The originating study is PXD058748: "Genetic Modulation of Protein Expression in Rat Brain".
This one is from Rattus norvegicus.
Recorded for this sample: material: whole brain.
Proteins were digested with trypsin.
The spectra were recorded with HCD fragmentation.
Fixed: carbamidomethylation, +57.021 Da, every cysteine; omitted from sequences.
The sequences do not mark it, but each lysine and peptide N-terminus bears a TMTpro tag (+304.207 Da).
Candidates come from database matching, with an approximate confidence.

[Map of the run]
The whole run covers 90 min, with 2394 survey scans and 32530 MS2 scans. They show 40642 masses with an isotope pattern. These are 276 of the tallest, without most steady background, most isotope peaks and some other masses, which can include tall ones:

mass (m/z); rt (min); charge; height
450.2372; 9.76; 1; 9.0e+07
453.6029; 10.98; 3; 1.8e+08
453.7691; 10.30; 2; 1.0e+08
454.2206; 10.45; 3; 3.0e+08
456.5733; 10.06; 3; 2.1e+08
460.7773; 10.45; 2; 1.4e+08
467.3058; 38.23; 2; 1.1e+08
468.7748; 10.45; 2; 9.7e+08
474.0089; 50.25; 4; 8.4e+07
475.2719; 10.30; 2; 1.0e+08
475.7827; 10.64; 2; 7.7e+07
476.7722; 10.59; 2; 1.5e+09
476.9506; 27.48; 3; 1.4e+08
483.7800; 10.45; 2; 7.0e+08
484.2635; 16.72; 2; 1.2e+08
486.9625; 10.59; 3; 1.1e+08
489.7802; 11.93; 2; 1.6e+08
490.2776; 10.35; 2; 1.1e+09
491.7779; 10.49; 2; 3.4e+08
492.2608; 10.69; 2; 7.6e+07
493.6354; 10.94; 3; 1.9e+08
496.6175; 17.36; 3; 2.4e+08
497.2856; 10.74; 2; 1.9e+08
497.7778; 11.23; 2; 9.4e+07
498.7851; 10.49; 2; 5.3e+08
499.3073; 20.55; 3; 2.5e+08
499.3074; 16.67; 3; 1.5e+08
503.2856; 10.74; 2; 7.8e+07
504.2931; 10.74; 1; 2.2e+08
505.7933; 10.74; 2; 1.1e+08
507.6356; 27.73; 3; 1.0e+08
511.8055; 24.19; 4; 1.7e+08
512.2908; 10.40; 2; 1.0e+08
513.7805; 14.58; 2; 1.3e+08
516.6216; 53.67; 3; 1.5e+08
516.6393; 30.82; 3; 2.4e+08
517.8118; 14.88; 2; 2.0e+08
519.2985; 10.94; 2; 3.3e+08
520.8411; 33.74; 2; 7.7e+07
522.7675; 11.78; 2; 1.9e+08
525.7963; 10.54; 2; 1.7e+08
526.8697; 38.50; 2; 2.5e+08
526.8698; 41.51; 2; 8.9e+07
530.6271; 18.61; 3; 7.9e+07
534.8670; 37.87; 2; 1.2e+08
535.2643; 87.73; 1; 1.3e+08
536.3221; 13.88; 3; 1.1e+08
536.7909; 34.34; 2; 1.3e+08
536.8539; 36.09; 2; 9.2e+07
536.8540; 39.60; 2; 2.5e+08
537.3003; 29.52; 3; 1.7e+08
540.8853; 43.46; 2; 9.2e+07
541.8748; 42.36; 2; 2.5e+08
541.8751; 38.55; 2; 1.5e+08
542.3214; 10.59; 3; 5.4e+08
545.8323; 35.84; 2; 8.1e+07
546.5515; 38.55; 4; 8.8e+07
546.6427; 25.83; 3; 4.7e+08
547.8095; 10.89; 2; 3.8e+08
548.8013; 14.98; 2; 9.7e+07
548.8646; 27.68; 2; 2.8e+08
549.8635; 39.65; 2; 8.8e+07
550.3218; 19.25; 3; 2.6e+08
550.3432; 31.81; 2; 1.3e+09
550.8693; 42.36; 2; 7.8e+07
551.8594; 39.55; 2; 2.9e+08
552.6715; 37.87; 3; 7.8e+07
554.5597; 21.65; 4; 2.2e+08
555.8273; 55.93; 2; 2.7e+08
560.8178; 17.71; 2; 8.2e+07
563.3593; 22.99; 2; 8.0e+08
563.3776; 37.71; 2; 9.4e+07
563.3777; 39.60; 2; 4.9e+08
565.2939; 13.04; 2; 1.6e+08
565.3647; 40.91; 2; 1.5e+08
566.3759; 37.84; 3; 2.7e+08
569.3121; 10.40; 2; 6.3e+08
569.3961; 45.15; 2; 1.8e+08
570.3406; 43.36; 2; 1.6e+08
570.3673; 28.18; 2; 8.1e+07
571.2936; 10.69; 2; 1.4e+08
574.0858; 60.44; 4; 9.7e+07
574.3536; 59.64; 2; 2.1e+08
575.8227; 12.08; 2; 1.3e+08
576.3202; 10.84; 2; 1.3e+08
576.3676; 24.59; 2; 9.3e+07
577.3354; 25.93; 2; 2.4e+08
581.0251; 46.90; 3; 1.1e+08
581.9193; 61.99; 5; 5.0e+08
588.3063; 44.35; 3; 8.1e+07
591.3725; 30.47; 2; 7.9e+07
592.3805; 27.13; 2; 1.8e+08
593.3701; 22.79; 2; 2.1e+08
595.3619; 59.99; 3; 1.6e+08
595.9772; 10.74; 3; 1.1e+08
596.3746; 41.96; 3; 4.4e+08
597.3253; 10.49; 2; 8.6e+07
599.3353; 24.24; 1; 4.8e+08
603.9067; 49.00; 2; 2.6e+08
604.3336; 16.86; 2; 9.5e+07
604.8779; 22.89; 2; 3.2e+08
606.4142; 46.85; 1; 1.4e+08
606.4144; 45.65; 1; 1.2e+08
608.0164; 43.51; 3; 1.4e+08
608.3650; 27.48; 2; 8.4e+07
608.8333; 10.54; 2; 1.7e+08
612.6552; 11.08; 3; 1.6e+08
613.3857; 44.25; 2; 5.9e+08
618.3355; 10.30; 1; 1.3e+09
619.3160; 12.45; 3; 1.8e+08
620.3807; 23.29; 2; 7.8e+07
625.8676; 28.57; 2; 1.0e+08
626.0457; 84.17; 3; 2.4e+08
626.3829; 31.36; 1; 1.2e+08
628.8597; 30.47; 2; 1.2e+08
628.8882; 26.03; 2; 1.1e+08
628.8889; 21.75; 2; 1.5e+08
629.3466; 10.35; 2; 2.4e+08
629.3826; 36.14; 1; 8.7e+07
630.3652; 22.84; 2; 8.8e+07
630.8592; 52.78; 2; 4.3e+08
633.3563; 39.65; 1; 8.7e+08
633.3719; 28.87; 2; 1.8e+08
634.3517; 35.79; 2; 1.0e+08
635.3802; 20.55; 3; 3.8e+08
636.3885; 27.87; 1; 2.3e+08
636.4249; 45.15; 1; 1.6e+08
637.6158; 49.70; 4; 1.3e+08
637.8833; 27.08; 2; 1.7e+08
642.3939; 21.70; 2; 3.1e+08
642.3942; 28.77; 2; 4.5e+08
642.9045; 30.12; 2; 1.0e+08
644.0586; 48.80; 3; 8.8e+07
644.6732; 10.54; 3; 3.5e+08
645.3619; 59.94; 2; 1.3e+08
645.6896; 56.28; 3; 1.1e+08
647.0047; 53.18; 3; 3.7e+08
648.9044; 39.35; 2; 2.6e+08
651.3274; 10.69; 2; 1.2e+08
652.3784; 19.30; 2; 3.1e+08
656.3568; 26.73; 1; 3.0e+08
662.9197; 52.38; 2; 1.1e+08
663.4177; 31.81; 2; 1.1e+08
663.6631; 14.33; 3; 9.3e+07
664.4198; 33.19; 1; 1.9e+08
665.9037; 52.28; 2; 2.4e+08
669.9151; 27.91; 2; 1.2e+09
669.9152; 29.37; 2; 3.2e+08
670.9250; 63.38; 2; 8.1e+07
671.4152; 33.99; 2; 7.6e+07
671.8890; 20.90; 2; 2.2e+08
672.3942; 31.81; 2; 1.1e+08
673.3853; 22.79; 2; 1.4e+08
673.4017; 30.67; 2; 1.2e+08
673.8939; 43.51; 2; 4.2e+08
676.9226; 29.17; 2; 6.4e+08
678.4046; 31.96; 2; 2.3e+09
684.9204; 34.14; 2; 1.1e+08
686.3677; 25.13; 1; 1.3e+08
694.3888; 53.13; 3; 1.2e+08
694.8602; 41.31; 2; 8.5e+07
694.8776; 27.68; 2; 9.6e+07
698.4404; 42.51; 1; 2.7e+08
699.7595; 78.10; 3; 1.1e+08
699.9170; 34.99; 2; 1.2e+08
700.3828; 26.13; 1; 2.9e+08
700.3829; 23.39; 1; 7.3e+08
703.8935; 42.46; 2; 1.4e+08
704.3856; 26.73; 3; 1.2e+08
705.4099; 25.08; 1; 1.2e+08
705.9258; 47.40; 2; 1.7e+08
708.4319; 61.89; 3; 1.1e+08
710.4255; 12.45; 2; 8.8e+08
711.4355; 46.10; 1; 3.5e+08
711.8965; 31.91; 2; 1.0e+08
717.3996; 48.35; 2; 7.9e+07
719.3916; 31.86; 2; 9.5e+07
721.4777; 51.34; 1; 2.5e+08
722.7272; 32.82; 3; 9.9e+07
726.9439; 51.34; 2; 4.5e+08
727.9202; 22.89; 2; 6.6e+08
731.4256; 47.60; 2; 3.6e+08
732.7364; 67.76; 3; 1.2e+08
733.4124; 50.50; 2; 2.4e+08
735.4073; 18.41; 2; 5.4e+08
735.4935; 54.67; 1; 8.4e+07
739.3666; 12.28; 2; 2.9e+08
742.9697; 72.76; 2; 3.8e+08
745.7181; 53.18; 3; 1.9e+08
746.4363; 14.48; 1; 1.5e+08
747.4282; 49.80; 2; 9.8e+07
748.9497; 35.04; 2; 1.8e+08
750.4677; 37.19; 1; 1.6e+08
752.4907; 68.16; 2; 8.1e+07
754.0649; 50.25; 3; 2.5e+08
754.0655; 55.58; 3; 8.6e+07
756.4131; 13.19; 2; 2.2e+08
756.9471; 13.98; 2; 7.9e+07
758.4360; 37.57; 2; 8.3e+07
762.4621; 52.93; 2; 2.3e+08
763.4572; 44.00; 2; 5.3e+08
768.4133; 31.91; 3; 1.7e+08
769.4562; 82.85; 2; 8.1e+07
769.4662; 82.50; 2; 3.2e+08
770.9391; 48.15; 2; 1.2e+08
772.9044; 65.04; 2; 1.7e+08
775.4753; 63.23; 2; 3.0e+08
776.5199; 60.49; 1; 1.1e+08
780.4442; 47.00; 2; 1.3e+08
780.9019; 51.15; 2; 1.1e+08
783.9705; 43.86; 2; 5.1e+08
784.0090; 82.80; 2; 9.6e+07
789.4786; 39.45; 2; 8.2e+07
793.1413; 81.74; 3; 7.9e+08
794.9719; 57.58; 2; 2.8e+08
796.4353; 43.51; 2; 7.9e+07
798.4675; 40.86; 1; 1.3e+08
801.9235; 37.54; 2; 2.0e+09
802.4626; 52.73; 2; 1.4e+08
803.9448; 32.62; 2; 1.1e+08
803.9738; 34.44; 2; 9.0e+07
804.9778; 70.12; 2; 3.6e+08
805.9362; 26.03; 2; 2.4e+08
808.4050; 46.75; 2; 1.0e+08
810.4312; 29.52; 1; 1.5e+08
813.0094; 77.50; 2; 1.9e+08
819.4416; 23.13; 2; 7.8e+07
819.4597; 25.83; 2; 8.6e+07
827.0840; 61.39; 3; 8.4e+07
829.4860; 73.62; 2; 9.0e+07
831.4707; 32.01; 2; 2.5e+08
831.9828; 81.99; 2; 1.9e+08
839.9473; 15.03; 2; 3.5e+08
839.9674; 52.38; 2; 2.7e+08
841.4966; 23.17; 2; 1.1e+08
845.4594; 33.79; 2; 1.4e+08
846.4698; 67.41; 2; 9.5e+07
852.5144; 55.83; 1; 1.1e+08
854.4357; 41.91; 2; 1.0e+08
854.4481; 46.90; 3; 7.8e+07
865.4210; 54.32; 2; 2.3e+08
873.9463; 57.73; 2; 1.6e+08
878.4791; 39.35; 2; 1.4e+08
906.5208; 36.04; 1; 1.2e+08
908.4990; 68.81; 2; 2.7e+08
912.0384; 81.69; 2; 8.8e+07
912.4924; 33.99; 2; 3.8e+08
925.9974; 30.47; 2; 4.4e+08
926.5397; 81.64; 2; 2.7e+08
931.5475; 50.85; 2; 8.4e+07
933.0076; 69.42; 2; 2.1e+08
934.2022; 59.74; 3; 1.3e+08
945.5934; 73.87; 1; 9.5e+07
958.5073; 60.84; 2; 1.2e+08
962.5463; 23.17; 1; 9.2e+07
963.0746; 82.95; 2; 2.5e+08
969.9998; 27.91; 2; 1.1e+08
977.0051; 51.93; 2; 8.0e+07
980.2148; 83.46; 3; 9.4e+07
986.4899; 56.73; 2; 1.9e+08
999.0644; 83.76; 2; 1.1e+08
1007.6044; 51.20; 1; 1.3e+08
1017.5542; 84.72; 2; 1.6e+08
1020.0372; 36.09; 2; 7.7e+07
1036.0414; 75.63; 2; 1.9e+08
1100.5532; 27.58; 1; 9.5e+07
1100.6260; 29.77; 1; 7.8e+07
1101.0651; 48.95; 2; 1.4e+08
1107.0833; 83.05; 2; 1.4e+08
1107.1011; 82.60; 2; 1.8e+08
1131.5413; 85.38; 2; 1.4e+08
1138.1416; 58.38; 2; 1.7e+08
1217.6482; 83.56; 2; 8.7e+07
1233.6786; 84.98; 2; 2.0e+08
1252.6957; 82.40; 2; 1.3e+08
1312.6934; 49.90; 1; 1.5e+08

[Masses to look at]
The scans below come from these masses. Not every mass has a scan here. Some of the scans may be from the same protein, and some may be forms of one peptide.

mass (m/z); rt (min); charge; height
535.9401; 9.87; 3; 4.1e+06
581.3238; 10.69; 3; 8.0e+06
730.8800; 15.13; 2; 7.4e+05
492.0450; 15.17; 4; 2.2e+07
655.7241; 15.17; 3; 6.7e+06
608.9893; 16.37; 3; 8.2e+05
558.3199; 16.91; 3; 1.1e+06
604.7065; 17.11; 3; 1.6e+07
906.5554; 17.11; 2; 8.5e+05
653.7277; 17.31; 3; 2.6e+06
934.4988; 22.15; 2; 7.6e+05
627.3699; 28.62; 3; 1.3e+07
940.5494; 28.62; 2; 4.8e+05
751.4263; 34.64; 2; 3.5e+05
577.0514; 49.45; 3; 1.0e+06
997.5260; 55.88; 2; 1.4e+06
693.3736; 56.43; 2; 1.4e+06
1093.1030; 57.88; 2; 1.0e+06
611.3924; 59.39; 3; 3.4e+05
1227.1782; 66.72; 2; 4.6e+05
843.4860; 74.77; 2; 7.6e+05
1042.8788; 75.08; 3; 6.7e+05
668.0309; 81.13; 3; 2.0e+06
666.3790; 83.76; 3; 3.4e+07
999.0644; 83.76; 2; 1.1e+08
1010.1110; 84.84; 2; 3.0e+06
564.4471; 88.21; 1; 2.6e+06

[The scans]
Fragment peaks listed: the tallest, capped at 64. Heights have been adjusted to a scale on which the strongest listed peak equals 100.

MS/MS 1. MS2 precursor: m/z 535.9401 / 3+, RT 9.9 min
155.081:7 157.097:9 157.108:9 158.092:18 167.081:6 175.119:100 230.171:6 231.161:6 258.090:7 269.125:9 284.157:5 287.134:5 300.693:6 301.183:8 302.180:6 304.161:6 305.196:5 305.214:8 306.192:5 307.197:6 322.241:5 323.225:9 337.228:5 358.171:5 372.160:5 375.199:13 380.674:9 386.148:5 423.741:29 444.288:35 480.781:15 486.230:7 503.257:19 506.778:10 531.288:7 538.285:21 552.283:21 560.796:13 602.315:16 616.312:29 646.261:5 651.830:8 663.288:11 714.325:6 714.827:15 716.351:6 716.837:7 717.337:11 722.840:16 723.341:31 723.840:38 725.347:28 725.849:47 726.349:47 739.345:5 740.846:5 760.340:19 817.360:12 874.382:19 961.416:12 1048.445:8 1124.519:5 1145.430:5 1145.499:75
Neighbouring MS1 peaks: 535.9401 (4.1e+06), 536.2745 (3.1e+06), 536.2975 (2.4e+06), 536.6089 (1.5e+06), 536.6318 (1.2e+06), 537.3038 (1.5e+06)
Possible peptides:
* RPSSGGPCQAER, probability 0.99
Protein: Neurexin-2 (Nrxn2, Q63374)
Fragment matches: internal-GP (155.08); y1-H2O (157.11); y1-NH3 (158.09); y1 (175.12); b1++ (231.16); internal-PC (258.09); y2-NH3 (287.13); y2 (304.16); tag ion (305.21); y3-NH3 (358.17); y6-NH3++ (372.16); y3 (375.20); y6++ (380.67); internal-PCQ (386.15); b6++ (423.74); y4-NH3 (486.23); y4 (503.26); b8++ (552.28); b9++ (616.31); y5-NH3 (646.26); b10++ (651.83); y5 (663.29); b11++ (716.35); y6 (760.34); y7 (817.36); y8 (874.38); y9 (961.42); y10 (1048.45); y11 (1145.50)

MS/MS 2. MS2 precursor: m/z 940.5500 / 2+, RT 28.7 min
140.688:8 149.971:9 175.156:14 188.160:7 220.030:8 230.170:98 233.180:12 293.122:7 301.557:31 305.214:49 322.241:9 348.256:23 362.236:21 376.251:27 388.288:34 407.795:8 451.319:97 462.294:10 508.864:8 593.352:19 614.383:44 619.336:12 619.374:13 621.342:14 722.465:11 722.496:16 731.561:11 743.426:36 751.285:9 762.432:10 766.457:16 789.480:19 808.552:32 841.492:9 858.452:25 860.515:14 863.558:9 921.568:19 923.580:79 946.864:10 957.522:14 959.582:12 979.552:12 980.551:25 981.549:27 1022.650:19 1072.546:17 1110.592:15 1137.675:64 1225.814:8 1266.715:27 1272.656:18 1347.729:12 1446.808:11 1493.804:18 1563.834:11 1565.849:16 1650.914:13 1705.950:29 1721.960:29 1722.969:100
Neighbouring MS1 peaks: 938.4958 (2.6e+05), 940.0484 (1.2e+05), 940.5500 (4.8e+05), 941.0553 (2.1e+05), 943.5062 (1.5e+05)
Possible peptides:
* AKDVDEYK, probability 0.99
Protein: Pleckstrin and Sec7 domain containing 3 (Psd3, A0A8I5Y8H6)
Fragment matches: tag ion (305.21); a1 (348.26); b1 (376.25); y1 (451.32); y2 (614.38); y3 (743.43); internal-KDVD (762.43); b2 (808.55); y4 (858.45); b3 (923.58); y5 (957.52); b4 (1022.65); y6 (1072.55); b5 (1137.68); b6 (1266.72)

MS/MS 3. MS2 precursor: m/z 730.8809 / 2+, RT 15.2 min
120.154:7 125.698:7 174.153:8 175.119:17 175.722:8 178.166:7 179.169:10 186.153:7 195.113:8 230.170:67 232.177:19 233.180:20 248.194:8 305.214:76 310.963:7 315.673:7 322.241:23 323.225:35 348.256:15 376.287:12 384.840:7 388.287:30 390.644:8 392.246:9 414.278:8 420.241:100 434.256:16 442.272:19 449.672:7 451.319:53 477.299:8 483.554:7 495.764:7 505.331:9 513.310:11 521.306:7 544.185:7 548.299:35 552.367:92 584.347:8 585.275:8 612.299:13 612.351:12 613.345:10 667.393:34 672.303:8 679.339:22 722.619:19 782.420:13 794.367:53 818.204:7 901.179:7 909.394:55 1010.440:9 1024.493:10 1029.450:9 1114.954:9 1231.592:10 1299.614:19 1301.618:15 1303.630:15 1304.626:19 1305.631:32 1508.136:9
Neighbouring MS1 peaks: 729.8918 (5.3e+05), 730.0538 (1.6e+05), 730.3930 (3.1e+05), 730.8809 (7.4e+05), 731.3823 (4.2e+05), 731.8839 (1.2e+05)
Possible peptides:
* DQMDDTK, probability 0.99
Protein: Membrane associated guanylate kinase, WW and PDZ domain containing 2 (Magi2, A0A8I6AQ06)
Fragment matches: tag ion (305.21); a1 (392.25); b1 (420.24); y1 (451.32); b2 (548.30); y2 (552.37); y3 (667.39); b3 (679.34); y4 (782.42); b4 (794.37); b5 (909.39); b6 (1010.44); y6-NH3 (1024.49)

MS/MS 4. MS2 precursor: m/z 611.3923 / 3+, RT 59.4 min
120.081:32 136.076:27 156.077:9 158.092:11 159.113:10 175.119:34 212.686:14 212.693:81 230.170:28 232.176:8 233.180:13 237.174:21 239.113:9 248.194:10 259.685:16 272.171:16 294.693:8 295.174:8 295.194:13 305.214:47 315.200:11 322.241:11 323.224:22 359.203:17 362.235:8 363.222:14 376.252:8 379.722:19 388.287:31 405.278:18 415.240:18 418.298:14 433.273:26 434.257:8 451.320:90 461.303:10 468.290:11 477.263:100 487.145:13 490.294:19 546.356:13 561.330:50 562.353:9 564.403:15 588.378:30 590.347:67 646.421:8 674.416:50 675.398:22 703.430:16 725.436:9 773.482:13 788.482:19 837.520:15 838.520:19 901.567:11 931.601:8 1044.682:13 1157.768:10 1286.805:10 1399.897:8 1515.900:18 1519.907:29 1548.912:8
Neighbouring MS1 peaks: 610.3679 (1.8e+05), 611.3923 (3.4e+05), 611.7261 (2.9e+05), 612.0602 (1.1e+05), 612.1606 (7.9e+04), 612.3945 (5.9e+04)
Possible peptides:
* QLELILNKPR, probability 0.99
Protein: Aldo-keto reductase family 1 member C15 (Akr1c15, D3ZF77)
Fragment matches: y1-NH3 (158.09); y1 (175.12); y2 (272.17); tag ion (305.21); a1 (405.28); b1 (433.27); b2 (546.36); b3 (675.40); b4 (788.48); b5 (901.57); y5 (931.60); y6 (1044.68); y7 (1157.77); y8 (1286.81); y9 (1399.90)

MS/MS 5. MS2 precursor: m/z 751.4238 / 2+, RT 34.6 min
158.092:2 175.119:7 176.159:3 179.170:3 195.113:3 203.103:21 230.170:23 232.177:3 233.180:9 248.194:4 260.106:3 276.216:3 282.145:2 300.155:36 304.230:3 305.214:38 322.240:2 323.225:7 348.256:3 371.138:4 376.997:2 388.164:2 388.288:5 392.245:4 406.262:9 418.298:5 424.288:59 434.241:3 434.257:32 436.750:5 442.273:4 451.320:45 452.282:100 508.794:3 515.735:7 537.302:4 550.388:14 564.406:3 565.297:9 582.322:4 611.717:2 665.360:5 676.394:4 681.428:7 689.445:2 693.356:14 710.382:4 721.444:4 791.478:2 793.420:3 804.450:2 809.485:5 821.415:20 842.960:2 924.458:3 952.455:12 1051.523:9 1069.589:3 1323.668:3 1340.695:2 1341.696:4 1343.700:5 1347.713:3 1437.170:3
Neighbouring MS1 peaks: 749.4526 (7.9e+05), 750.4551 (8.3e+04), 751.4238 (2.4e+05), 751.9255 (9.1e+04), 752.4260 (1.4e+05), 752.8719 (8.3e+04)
Possible peptides:
* EMQQMVK, probability 0.99
Protein: 1-phosphatidylinositol 4,5-bisphosphate phosphodiesterase beta-4 (Plcb4, Q9QW07)
Fragment matches: tag ion (305.21); internal-MQQ (388.16); a1 (406.26); b1 (434.26); y1 (451.32); a2 (537.30); y2 (550.39); b2 (565.30); a3 (665.36); y3 (681.43); b3 (693.36); y4-H2O (791.48); a4 (793.42); y4 (809.49); b4 (821.42); a5 (924.46); b5 (952.46); b6 (1051.52)

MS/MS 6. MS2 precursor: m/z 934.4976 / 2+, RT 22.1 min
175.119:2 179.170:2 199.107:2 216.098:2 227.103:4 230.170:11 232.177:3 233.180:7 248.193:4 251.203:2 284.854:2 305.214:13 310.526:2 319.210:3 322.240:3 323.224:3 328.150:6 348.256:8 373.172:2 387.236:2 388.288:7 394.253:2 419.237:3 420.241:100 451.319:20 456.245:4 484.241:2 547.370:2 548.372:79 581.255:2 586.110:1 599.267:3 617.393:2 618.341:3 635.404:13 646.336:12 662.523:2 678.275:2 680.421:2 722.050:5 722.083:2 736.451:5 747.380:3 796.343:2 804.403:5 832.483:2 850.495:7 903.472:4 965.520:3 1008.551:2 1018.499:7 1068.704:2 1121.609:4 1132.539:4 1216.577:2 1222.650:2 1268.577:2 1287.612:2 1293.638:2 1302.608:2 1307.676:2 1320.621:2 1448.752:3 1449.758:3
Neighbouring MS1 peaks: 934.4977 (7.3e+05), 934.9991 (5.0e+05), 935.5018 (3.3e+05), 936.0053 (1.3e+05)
Possible peptides:
* DPETGVDNTSPK, probability 0.99
Protein: Cyclin-G-associated kinase (Gak, P97874)
Fragment matches: internal-PE-CO (199.11); internal-NT (216.10); internal-PE (227.10); tag ion (305.21); internal-PET (328.15); internal-TGVD (373.17); b1 (420.24); y1 (451.32); internal-PETGV (484.24); y2 (548.37); internal-PETGVD (599.27); y3-H2O (617.39); a3 (618.34); y3 (635.40); b3 (646.34); y4 (736.45); b4 (747.38); b5 (804.40); y5-H2O (832.48); y5 (850.50); b6 (903.47); y6 (965.52); b7 (1018.50); y8 (1121.61); b8 (1132.54); y9 (1222.65); b10-H2O (1302.61); b10 (1320.62); y11 (1448.75); y11 M+1 (1449.76)

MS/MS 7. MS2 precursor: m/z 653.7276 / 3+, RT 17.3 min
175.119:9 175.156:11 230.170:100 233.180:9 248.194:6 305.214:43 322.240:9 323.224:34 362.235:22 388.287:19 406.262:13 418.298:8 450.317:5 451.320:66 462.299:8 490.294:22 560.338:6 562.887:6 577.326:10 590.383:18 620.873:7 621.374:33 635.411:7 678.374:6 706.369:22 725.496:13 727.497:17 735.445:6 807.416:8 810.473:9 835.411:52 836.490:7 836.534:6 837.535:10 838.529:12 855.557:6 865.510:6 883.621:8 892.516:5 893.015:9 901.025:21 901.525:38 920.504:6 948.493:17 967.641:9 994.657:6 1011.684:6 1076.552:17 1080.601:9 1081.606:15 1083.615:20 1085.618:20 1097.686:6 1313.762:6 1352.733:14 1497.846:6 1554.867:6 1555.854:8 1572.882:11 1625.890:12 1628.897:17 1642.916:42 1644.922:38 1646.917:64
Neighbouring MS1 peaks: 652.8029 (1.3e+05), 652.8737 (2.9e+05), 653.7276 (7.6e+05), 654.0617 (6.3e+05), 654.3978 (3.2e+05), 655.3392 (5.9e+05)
Possible peptides:
* GQSEEIQKK, probability 0.99
Protein: Large ribosomal subunit protein eL24 (Rpl24, P83732)
Fragment matches: tag ion (305.21); b1 (362.24); y1 (451.32); a2 (462.30); b2 (490.29); y4++ (562.89); b3 (577.33); a4 (678.37); b4 (706.37); y7++ (735.45); a5 (807.42); b5 (835.41); y2 (883.62); a6 (920.50); b6 (948.49); y3-NH3 (994.66); y3 (1011.68); b7 (1076.55)

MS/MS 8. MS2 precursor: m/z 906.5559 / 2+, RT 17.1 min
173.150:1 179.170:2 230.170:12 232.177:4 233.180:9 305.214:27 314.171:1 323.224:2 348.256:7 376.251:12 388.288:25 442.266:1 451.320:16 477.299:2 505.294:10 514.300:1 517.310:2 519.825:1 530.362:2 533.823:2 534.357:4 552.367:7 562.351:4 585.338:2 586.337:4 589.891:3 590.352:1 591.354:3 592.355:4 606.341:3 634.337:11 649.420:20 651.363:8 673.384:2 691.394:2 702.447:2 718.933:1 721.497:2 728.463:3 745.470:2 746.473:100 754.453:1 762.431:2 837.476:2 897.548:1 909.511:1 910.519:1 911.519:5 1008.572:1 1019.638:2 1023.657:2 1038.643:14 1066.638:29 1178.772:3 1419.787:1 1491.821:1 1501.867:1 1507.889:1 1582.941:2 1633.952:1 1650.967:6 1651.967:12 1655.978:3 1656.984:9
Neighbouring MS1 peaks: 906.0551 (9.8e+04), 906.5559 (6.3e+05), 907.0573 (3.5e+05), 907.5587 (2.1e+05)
Possible peptides:
* AEEKPPTK, probability 0.99
Protein: Sodium channel regulatory subunit beta-4 (Scn4b, Q7M730)
Fragment matches: tag ion (305.21); a1 (348.26); b1 (376.25); y1 (451.32); a2 (477.30); b2 (505.29); internal-KP (530.36); b4++ (533.82); y2-H2O (534.36); y2 (552.37); internal-EK (562.35); y5++ (589.89); a3 (606.34); b3 (634.34); y3 (649.42); internal-EEK-H2O (673.38); internal-EEK (691.39); y7++ (718.93); y4-H2O (728.46); y4 (746.47); precursor-H2O++ (897.55); a4 (1038.64); b4 (1066.64); y5 (1178.77)

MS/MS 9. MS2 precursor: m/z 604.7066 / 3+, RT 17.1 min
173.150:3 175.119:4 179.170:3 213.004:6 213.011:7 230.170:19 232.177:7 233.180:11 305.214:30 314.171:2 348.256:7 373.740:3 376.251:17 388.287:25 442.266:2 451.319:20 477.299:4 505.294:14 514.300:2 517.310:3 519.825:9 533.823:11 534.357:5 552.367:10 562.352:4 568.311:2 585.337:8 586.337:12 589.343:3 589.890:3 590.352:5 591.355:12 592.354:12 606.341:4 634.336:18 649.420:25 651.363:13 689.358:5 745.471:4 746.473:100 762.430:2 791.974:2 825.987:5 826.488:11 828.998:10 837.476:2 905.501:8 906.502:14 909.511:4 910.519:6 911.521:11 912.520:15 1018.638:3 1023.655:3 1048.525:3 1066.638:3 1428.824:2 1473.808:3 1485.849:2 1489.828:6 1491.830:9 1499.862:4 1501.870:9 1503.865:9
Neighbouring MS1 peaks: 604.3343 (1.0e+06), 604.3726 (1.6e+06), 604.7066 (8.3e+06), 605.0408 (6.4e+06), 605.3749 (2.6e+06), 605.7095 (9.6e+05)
Same neutral mass as scan 8, at another charge and at about the same time. Shared peaks include that scan's b3, b4, b4++, y1, y2, y3, y4 and y5++.
Possible peptides:
* AEEKPPTK, probability 0.99
Protein: Sodium channel regulatory subunit beta-4 (Scn4b, Q7M730)
Fragment matches: tag ion (305.21); a1 (348.26); y4++ (373.74); b1 (376.25); y1 (451.32); a2 (477.30); b2 (505.29); b4++ (533.82); y2-H2O (534.36); y2 (552.37); internal-EK (562.35); y5++ (589.89); a3 (606.34); b3 (634.34); y3 (649.42); y4 (746.47); b4 (1066.64)

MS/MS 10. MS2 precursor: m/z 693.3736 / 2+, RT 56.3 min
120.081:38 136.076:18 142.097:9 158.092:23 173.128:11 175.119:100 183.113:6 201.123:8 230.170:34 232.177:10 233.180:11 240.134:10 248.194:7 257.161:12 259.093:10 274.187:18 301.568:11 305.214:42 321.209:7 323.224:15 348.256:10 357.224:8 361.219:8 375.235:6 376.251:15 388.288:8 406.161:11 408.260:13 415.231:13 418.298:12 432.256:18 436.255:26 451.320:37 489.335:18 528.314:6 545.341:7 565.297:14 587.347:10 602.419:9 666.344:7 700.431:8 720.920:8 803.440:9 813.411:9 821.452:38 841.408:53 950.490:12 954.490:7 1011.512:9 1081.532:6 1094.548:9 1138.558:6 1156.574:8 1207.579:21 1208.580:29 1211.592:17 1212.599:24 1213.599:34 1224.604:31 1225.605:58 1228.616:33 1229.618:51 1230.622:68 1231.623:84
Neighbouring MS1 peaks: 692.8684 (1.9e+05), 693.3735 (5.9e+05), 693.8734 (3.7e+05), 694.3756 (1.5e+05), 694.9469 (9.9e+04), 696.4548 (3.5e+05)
Possible peptides:
* MEEFIGTVR, probability 0.99
Protein: Son of sevenless homolog 1 (Drosophila) (Sos1, A6H9Q3)
Fragment matches: imm F (120.08); y1-NH3 (158.09); y1 (175.12); y2-NH3 (257.16); y2 (274.19); tag ion (305.21); y3-H2O (357.22); y3 (375.24); internal-EEF (406.16); a1 (408.26); y4-NH3 (415.23); y4 (432.26); b1 (436.26); y5-NH3 (528.31); y5 (545.34); b2 (565.30); a3 (666.34); y7-H2O (803.44); a4 (813.41); y7 (821.45); b4 (841.41); y8 (950.49); b5 (954.49); b6 (1011.51); b7-H2O (1094.55)

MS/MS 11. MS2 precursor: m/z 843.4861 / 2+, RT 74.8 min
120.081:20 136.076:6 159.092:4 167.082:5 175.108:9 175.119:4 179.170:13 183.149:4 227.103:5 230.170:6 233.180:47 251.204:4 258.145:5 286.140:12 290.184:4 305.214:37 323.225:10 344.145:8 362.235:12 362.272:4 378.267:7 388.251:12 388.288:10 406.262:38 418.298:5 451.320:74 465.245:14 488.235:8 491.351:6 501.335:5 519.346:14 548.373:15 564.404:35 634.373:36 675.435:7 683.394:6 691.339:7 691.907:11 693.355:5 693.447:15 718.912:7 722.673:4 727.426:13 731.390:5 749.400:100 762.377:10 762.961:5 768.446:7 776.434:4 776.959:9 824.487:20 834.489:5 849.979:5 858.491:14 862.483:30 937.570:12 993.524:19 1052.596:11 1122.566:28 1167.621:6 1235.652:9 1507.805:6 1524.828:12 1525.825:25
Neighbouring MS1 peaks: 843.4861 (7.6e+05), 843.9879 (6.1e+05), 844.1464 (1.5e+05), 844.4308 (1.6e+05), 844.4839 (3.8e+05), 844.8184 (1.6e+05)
Possible peptides:
* TIDDIMELK, probability 0.99
Protein: ELMO domain containing 1 (Elmod1, A0A8I6GJG9)
Fragment matches: tag ion (305.21); internal-IDD (344.15); a1 (378.27); b1 (406.26); y1 (451.32); a2 (491.35); b2-H2O (501.34); b2 (519.35); y2 (564.40); b3 (634.37); y3-H2O (675.44); y3 (693.45); b4-H2O (731.39); b4 (749.40); y4 (824.49); a5 (834.49); b5 (862.48); y5 (937.57); b6 (993.52); y6 (1052.60); b7 (1122.57); y7 (1167.62); b8 (1235.65)

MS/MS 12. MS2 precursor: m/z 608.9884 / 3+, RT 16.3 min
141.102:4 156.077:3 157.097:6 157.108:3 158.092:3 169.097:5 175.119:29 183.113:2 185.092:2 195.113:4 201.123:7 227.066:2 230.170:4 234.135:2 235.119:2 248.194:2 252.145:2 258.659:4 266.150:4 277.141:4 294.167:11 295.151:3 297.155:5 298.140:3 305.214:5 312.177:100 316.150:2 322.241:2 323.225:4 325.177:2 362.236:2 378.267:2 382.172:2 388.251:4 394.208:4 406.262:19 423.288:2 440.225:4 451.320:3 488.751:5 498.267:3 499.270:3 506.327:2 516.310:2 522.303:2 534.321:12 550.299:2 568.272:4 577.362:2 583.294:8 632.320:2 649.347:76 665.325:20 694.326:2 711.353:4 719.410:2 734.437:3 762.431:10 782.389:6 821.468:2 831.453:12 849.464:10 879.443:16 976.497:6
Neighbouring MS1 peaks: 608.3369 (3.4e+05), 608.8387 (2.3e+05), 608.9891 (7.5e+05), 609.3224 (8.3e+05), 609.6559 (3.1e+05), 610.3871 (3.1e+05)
Possible peptides:
* TQDISPPAQGVDHR, probability 0.99
Protein: Roundabout guidance receptor 2 (Robo2, A0ABK0LCL0)
Fragment matches: internal-PA-CO (141.10); internal-GV (157.10); y1-H2O (157.11); y1-NH3 (158.09); internal-PA (169.10); y1 (175.12); internal-IS-H2O (183.11); internal-SP (185.09); internal-PP (195.11); internal-IS (201.12); internal-PPA (266.15); y2-H2O (294.17); y2-NH3 (295.15); internal-PAQ (297.16); internal-DIS-H2O (298.14); tag ion (305.21); y2 (312.18); internal-DIS (316.15); a1 (378.27); internal-PPAQ (394.21); b1 (406.26); y8++ (440.23); y9++ (488.75); a2 (506.33); b2-H2O (516.31); b2 (534.32); internal-PPAQGV (550.30); internal-PAQGVD (568.27); y5 (583.29); b3-NH3 (632.32); b3 (649.35); y6-NH3 (694.33); y6 (711.35); a4 (734.44); b4 (762.43); y7 (782.39); a5 (821.47); b5-H2O (831.45); b5 (849.46); y8 (879.44); y9 (976.50)

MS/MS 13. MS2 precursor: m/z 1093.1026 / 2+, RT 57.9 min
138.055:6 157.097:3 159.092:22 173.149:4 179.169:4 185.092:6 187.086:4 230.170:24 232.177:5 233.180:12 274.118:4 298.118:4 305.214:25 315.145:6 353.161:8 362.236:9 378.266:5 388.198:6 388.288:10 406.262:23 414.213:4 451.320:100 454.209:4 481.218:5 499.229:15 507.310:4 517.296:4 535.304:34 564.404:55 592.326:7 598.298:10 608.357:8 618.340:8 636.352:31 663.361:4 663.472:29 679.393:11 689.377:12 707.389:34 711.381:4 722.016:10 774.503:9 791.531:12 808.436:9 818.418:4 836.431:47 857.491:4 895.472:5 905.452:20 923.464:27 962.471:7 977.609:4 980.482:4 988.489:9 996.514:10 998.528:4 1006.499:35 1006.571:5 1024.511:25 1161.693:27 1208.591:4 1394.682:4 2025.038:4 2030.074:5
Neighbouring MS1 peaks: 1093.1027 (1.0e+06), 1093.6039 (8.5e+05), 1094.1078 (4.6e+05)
Possible peptides:
* TETAESTPSWQVLK, probability 0.99
Protein: Adenosine 3'-phospho 5'-phosphosulfate transporter 1 (Slc35b2, F7FLA1)
Fragment matches: internal-PS-CO (157.10); imm W (159.09); internal-PS (185.09); internal-SW (274.12); tag ion (305.21); internal-WQ (315.15); a1 (378.27); b1 (406.26); internal-WQV (414.21); y1 (451.32); internal-PSWQ (499.23); a2 (507.31); b2-H2O (517.30); b2 (535.30); y2 (564.40); internal-PSWQV (598.30); a3 (608.36); b3-H2O (618.34); b3 (636.35); y3 (663.47); a4 (679.39); b4-H2O (689.38); b4 (707.39); internal-PSWQVL (711.38); y4-NH3 (774.50); y4 (791.53); a5 (808.44); b5-H2O (818.42); b5 (836.43); a6 (895.47); b6-H2O (905.45); b6 (923.46); y5 (977.61); a7 (996.51); b7-H2O (1006.50); b7 (1024.51); y7 (1161.69); b9 (1208.59); b10 (1394.68)

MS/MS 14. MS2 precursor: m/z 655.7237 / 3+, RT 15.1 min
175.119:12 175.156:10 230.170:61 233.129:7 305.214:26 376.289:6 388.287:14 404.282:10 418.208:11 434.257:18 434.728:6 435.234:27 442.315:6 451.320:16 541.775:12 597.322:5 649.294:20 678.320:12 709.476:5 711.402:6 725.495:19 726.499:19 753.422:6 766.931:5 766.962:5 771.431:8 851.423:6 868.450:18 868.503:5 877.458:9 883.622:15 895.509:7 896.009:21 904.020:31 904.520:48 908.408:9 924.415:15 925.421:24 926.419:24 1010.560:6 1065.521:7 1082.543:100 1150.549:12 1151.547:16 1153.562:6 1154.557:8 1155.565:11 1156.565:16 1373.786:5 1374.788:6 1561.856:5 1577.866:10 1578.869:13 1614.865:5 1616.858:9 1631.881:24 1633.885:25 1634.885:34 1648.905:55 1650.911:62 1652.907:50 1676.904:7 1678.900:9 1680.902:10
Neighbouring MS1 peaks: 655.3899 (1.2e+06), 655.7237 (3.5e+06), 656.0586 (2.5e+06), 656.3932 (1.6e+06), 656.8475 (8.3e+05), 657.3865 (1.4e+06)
Possible peptides:
* EYRDVDKK, probability 0.99
Protein: Adenylyl cyclase-associated protein 1 (Cap1, Q08163)
Fragment matches: tag ion (305.21); b1 (434.26); b4++ (434.73); y2++ (442.32); y1 (451.32); b6++ (541.78); b2 (597.32); b3 (753.42); b4-NH3 (851.42); b4 (868.45); y2 (883.62); b6-NH3 (1065.52); b6 (1082.54)

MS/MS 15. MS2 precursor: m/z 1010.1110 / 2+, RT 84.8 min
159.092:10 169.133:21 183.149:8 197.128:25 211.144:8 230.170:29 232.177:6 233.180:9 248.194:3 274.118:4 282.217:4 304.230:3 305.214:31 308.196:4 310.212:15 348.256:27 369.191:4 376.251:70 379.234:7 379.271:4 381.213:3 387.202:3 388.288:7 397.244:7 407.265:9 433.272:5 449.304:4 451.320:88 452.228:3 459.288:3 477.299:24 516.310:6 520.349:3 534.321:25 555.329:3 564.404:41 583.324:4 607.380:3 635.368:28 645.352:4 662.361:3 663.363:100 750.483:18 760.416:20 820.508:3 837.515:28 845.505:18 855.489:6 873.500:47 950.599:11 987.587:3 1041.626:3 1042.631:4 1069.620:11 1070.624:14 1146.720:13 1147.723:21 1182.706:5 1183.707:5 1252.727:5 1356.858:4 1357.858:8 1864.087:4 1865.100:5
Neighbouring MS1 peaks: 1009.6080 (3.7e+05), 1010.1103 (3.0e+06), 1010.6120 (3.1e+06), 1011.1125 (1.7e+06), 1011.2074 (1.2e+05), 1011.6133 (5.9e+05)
Possible peptides:
* ATGEPLPVISWLK, probability 0.99
Protein: Roundabout guidance receptor 2 (Robo2, A0ABK0LCL0)
Fragment matches: imm W (159.09); internal-PV-CO (169.13); internal-PL-CO (183.15); internal-PV (197.13); internal-PL (211.14); internal-SW (274.12); tag ion (305.21); internal-PLP (308.20); internal-LPV (310.21); a1 (348.26); internal-ISW-H2O (369.19); b1 (376.25); internal-ISW (387.20); internal-PVIS (397.24); internal-PLPV (407.27); a2 (449.30); y1 (451.32); b2-H2O (459.29); b2 (477.30); b3-H2O (516.31); internal-PLPVI (520.35); b3 (534.32); y2 (564.40); internal-PVISW (583.32); internal-PLPVIS (607.38); a4 (635.37); b4-H2O (645.35); b4 (663.36); y3 (750.48); b5 (760.42); y4 (837.52); a6 (845.51); b6-H2O (855.49); b6 (873.50); y5 (950.60); a8 (1041.63); a8 M+1 (1042.63); b8 (1069.62); b8 M+1 (1070.62); y7 (1146.72); b9 (1182.71); b9 M+1 (1183.71); y9 (1356.86)

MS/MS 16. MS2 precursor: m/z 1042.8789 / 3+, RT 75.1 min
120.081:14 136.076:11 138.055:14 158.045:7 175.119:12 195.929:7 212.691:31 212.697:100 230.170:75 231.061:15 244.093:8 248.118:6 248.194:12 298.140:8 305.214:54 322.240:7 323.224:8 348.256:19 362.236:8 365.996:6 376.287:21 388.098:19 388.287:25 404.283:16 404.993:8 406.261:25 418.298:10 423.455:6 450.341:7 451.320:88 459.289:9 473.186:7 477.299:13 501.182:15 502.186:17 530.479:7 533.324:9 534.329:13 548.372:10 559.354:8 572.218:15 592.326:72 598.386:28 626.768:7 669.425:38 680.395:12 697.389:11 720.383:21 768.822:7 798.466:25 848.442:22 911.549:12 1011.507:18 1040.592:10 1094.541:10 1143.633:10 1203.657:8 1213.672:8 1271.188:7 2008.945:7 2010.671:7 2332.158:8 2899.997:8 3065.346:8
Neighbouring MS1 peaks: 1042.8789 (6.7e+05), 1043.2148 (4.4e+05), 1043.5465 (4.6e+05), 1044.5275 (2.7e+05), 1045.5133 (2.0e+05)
Possible peptides:
* TADQQYM(ox)EGFKYELEAFK, probability 0.99
Protein: Hsp90 co-chaperone Cdc37 (Cdc37, Q63692)
Fragment matches: imm F (120.08); imm Y (136.08); tag ion (305.21); b1 (406.26); y1 (451.32); b2-H2O (459.29); b2 (477.30); b3 (592.33); y2 (598.39); y3 (669.43); b4 (720.38); y4 (798.47); b5 (848.44); y5 (911.55); b6 (1011.51); y6 (1040.59); b7-CH4SO (1094.54); y7 (1203.66)

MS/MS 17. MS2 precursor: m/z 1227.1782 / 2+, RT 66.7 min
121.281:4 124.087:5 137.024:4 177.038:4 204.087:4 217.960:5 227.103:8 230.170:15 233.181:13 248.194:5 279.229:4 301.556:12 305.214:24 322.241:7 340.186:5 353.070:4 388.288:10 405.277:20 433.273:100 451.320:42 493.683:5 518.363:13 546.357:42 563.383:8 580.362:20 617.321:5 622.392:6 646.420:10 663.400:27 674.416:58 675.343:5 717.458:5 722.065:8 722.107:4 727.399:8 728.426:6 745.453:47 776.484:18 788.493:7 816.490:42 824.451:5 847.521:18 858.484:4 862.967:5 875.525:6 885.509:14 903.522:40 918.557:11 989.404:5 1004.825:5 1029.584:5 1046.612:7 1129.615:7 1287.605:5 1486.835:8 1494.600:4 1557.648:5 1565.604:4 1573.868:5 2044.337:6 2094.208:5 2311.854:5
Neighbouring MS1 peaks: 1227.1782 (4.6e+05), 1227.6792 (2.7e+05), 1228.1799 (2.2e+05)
Possible peptides:
* QLQAASPELTQAALM(ox)EK, probability 0.99
Protein: Aromatic-L-amino-acid decarboxylase (Ddc, P14173)
Fragment matches: internal-PE (227.10); tag ion (305.21); internal-PEL (340.19); a1 (405.28); b1 (433.27); y1 (451.32); a2 (518.36); b2 (546.36); y2 (580.36); a3 (646.42); y3-CH4SO (663.40); b3 (674.42); a4 (717.46); y3 (727.40); b4-NH3 (728.43); b4 (745.45); y4-CH4SO (776.48); a5 (788.49); b5 (816.49); y5-CH4SO (847.52); a6 (875.53); b6-H2O (885.51); b6 (903.52); y6-CH4SO (918.56); y7-CH4SO (1046.61); b8 (1129.62); y11-CH4SO (1486.84); y12-CH4SO (1573.87)

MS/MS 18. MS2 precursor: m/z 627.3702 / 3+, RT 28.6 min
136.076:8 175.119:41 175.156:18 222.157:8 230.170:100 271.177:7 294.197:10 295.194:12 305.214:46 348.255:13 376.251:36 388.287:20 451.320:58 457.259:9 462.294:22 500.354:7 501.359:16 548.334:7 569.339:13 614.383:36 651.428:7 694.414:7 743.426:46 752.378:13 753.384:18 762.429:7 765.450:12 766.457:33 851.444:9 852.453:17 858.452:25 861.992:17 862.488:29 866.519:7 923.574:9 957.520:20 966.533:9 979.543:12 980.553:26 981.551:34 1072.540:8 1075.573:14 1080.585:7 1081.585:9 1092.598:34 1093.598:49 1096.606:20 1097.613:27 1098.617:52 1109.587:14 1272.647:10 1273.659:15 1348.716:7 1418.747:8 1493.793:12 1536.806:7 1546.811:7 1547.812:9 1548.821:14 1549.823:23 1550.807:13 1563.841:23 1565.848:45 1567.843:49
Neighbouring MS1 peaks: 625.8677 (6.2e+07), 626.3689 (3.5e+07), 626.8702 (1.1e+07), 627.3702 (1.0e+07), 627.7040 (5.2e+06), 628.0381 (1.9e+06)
Same neutral mass as scan 2, in a different charge state and at about the same time. Recurring here: scan 2's b1, b3, y1, y2, y3, y4, y5 and y6.
Possible peptides:
* AKDVDEYK, probability 0.99
Protein: Pleckstrin and Sec7 domain containing 3 (Psd3, A0A8I5Y8H6)
Fragment matches: imm Y (136.08); tag ion (305.21); a1 (348.26); b1 (376.25); y1 (451.32); b3++ (462.29); b5++ (569.34); y2 (614.38); y3 (743.43); internal-KDVD (762.43); y4 (858.45); b3 (923.57); y5 (957.52); y6 (1072.54)

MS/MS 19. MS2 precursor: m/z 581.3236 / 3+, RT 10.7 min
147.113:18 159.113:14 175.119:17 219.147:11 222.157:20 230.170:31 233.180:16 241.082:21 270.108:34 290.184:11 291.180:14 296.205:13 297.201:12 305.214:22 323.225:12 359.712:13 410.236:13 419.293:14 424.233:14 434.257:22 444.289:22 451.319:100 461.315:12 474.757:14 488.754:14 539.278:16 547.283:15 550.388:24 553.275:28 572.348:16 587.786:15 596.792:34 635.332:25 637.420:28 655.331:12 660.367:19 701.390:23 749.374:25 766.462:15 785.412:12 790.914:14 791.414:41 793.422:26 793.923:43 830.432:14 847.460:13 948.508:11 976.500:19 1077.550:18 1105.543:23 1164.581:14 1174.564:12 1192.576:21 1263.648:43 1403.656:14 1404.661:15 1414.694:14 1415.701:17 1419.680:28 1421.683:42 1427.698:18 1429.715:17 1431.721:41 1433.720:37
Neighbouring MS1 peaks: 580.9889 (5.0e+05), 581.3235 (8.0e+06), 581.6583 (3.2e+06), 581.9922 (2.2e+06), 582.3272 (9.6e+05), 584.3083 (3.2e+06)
Possible peptides:
* RQEEEESVK, probability 0.99
Protein: a variant or close relative of YTH domain-containing family protein (Ythdf1, F7F2Q6)
Fragment matches: tag ion (305.21); b3++ (359.71); b4++ (424.23); y1 (451.32); b1 (461.32); b5++ (488.75); y2 (550.39); b6++ (553.28); b2-NH3 (572.35); b7-H2O++ (587.79); b7++ (596.79); y3 (637.42); b3-NH3 (701.39); y4 (766.46); b4-NH3 (830.43); b4 (847.46); a5 (948.51); b5 (976.50); a6 (1077.55); b6 (1105.54); a7 (1164.58); b7-H2O (1174.56); b7 (1192.58); y8-H2O (1263.65)

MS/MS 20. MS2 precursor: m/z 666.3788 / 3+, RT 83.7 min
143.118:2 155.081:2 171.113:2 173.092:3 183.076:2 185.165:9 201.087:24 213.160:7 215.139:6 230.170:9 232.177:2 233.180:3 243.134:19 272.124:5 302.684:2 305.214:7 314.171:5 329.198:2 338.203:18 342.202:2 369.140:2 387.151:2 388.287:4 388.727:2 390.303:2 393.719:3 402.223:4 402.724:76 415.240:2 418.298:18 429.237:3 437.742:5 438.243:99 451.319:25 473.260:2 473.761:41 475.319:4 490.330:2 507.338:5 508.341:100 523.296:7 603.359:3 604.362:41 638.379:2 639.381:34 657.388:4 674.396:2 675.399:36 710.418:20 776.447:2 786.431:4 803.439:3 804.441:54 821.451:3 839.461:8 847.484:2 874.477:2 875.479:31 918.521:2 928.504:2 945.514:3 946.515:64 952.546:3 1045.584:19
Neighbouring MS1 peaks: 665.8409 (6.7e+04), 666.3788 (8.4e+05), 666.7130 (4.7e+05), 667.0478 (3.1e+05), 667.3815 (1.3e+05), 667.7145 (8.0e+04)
Possible peptides:
* IGEAEAAVIEAMGK, probability 0.99
Protein: Flotillin-2 (Flot2, Q9Z2S9)
Fragment matches: internal-AV-CO (143.12); internal-AV (171.11); internal-EA-CO (173.09); internal-EA-H2O (183.08); internal-VI-CO (185.17); internal-EA (201.09); internal-VI (213.16); internal-IE-CO (215.14); internal-IE (243.13); internal-AEA (272.12); tag ion (305.21); internal-IEA (314.17); internal-VIE (342.20); internal-GEAE (387.15); a1 (390.30); b1 (418.30); y1 (451.32); b2 (475.32); y2-H2O (490.33); y2 (508.34); b3 (604.36); y3 (639.38); b4-H2O (657.39); b4 (675.40); y4 (710.42); a5 (776.45); b5-H2O (786.43); b5 (804.44); y5-H2O (821.45); y5 (839.46); a6 (847.48); b6 (875.48); a7 (918.52); b7-H2O (928.50); b7 (946.52); y6 (952.55); b8 (1045.58)

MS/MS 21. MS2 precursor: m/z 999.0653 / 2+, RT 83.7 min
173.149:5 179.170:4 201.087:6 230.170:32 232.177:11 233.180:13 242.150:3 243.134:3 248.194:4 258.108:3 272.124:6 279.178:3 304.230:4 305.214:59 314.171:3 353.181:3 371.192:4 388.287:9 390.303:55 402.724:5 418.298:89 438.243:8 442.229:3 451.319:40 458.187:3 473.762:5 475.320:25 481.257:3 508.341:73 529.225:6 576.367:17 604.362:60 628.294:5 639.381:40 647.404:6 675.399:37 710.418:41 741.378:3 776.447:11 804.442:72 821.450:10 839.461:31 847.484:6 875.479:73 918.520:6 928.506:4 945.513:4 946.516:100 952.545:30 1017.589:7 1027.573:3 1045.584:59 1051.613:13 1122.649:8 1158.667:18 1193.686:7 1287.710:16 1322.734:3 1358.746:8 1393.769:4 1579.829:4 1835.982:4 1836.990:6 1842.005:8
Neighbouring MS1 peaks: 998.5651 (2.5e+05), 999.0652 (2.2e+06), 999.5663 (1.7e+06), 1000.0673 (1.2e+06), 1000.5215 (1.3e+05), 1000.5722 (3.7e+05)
The same neutral mass as scan 20, at another charge and at about the same time. The peaks in common include scan 20's b7, b8, y1, y2, y3, y4, y5 and y6.
Possible peptides:
* IGEAEAAVIEAMGK, probability 0.99
Protein: Flotillin-2 (Flot2, Q9Z2S9)
Fragment matches: internal-EA (201.09); internal-AAV (242.15); internal-IE (243.13); internal-GEA (258.11); internal-AEA (272.12); tag ion (305.21); internal-IEA (314.17); internal-EAAV (371.19); a1 (390.30); b1 (418.30); y1 (451.32); b2 (475.32); y2 (508.34); a3 (576.37); b3 (604.36); y3 (639.38); a4 (647.40); b4 (675.40); y4 (710.42); a5 (776.45); b5 (804.44); y5-H2O (821.45); y5 (839.46); a6 (847.48); b6 (875.48); a7 (918.52); b7-H2O (928.51); b7 (946.52); y6 (952.55); a8 (1017.59); b8-H2O (1027.57); b8 (1045.58); y7 (1051.61); y8 (1122.65); b9 (1158.67); y9 (1193.69); b10 (1287.71); y10 (1322.73); b11 (1358.75); y11 (1393.77); y13 (1579.83)

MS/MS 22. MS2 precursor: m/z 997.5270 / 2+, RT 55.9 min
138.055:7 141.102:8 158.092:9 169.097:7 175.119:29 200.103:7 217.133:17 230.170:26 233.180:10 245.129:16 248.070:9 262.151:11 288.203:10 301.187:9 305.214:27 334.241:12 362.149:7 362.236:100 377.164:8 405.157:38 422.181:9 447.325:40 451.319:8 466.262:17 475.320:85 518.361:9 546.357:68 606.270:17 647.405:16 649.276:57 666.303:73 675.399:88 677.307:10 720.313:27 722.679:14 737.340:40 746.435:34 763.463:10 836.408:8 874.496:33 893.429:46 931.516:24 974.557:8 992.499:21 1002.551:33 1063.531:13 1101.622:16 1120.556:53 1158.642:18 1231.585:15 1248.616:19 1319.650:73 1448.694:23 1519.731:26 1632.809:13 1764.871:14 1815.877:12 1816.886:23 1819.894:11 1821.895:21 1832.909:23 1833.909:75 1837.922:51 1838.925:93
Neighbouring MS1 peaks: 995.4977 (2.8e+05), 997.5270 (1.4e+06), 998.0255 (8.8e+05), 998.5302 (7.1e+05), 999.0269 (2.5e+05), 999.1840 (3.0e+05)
Possible peptides:
* GLAEAQGAVGVAPFCSR, probability 0.99
Protein: Neurexin-2 (Nrxn2, Q63374)
Fragment matches: internal-AP-CO (141.10); y1-NH3 (158.09); internal-AP (169.10); y1 (175.12); internal-AQ (200.10); internal-PF-CO (217.13); internal-PF (245.13); internal-CS (248.07); y2 (262.15); tag ion (305.21); a1 (334.24); b1 (362.24); y3-NH3 (405.16); y3 (422.18); a2 (447.33); b2 (475.32); a3 (518.36); b3 (546.36); a4 (647.41); y5-NH3 (649.28); y5 (666.30); b4 (675.40); y6-NH3 (720.31); y6 (737.34); b5 (746.44); y7 (836.41); b6 (874.50); y8 (893.43); b7 (931.52); a8 (974.56); y9 (992.50); b8 (1002.55); y10 (1063.53); b9 (1101.62); y11 (1120.56); b10 (1158.64); y12-NH3 (1231.59); y12 (1248.62); y13 (1319.65); y14 (1448.69); y15 (1519.73); y16 (1632.81)

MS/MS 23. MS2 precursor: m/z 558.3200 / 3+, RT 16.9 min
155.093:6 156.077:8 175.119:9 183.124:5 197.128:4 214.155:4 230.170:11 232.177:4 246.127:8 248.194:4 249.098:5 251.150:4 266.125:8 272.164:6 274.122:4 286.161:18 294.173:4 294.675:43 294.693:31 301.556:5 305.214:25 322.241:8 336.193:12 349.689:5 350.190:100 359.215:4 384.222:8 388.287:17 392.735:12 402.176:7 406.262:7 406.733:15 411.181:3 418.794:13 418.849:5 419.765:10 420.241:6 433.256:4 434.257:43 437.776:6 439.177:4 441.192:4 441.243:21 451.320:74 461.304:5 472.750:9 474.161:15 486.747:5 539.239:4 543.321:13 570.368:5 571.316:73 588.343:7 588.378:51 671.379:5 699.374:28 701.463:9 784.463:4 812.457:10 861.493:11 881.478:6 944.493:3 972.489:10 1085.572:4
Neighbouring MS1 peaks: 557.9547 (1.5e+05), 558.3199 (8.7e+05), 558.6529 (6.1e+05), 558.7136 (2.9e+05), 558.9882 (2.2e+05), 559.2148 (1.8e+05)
Possible peptides:
* EHQICIHK, probability 0.99
Protein: Autophagy-related protein 9A (Atg9a, Q5FWU3)
Fragment matches: internal-IC-CO (246.13); internal-IH (251.15); internal-HQ (266.13); internal-IC (274.12); b2++ (286.16); y2++ (294.69); tag ion (305.21); b3++ (350.19); a1 (406.26); b4++ (406.73); internal-CIH (411.18); b1 (434.26); y1 (451.32); b5++ (486.75); internal-HQIC (539.24); a2 (543.32); y2-H2O (570.37); b2 (571.32); y2 (588.38); a3 (671.38); b3 (699.37); y3 (701.46); a4 (784.46); b4 (812.46); y4 (861.49); a5 (944.49); b5 (972.49); b6 (1085.57)

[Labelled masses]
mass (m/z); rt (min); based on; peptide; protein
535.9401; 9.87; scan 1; RPSSGGPCQAER; Nrxn2
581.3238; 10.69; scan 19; RQEEEESVK; a variant or close relative of Ythdf1
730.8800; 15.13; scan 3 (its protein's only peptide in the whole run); DQMDDTK; Magi2 (rests on one peptide)
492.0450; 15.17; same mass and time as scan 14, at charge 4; EYRDVDKK; Cap1
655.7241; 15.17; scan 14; EYRDVDKK; Cap1
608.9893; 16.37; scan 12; TQDISPPAQGVDHR; Robo2
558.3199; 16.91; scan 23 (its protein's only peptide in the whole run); EHQICIHK; Atg9a (rests on one peptide)
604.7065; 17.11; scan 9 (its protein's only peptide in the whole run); AEEKPPTK; Scn4b (rests on one peptide)
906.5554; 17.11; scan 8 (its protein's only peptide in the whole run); AEEKPPTK; Scn4b (rests on one peptide)
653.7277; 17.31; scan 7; GQSEEIQKK; Rpl24
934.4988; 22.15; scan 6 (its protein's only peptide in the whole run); DPETGVDNTSPK; Gak (rests on one peptide)
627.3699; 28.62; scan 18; AKDVDEYK; Psd3
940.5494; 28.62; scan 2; AKDVDEYK; Psd3
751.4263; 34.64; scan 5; EMQQMVK; Plcb4
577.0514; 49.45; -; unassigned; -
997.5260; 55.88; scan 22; GLAEAQGAVGVAPFCSR; Nrxn2
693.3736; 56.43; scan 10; MEEFIGTVR; Sos1
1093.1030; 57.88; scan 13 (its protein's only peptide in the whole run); TETAESTPSWQVLK; Slc35b2 (rests on one peptide)
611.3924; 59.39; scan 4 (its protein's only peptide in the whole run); QLELILNKPR; Akr1c15 (rests on one peptide)
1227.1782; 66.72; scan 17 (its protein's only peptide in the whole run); QLQAASPELTQAALM(ox)EK; Ddc (rests on one peptide)
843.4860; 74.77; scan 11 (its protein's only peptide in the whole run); TIDDIMELK; Elmod1 (rests on one peptide)
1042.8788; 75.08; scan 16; TADQQYM(ox)EGFKYELEAFK; Cdc37
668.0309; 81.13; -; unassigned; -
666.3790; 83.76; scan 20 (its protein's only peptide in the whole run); IGEAEAAVIEAMGK; Flot2 (rests on one peptide)
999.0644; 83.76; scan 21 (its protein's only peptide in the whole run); IGEAEAAVIEAMGK; Flot2 (rests on one peptide)
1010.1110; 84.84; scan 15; ATGEPLPVISWLK; Robo2
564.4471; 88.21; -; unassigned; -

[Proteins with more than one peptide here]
- Scans 1 and 22: 2 peptides of Neurexin-2 (Nrxn2, Q63374). These scans cover residues 672-688 and 1473-1484 of its 1715 residues.
- Scans 12 and 15: 2 peptides of Roundabout guidance receptor 2 (Robo2, A0ABK0LCL0). These scans cover residues 441-453 and 615-628 of its 1554 residues.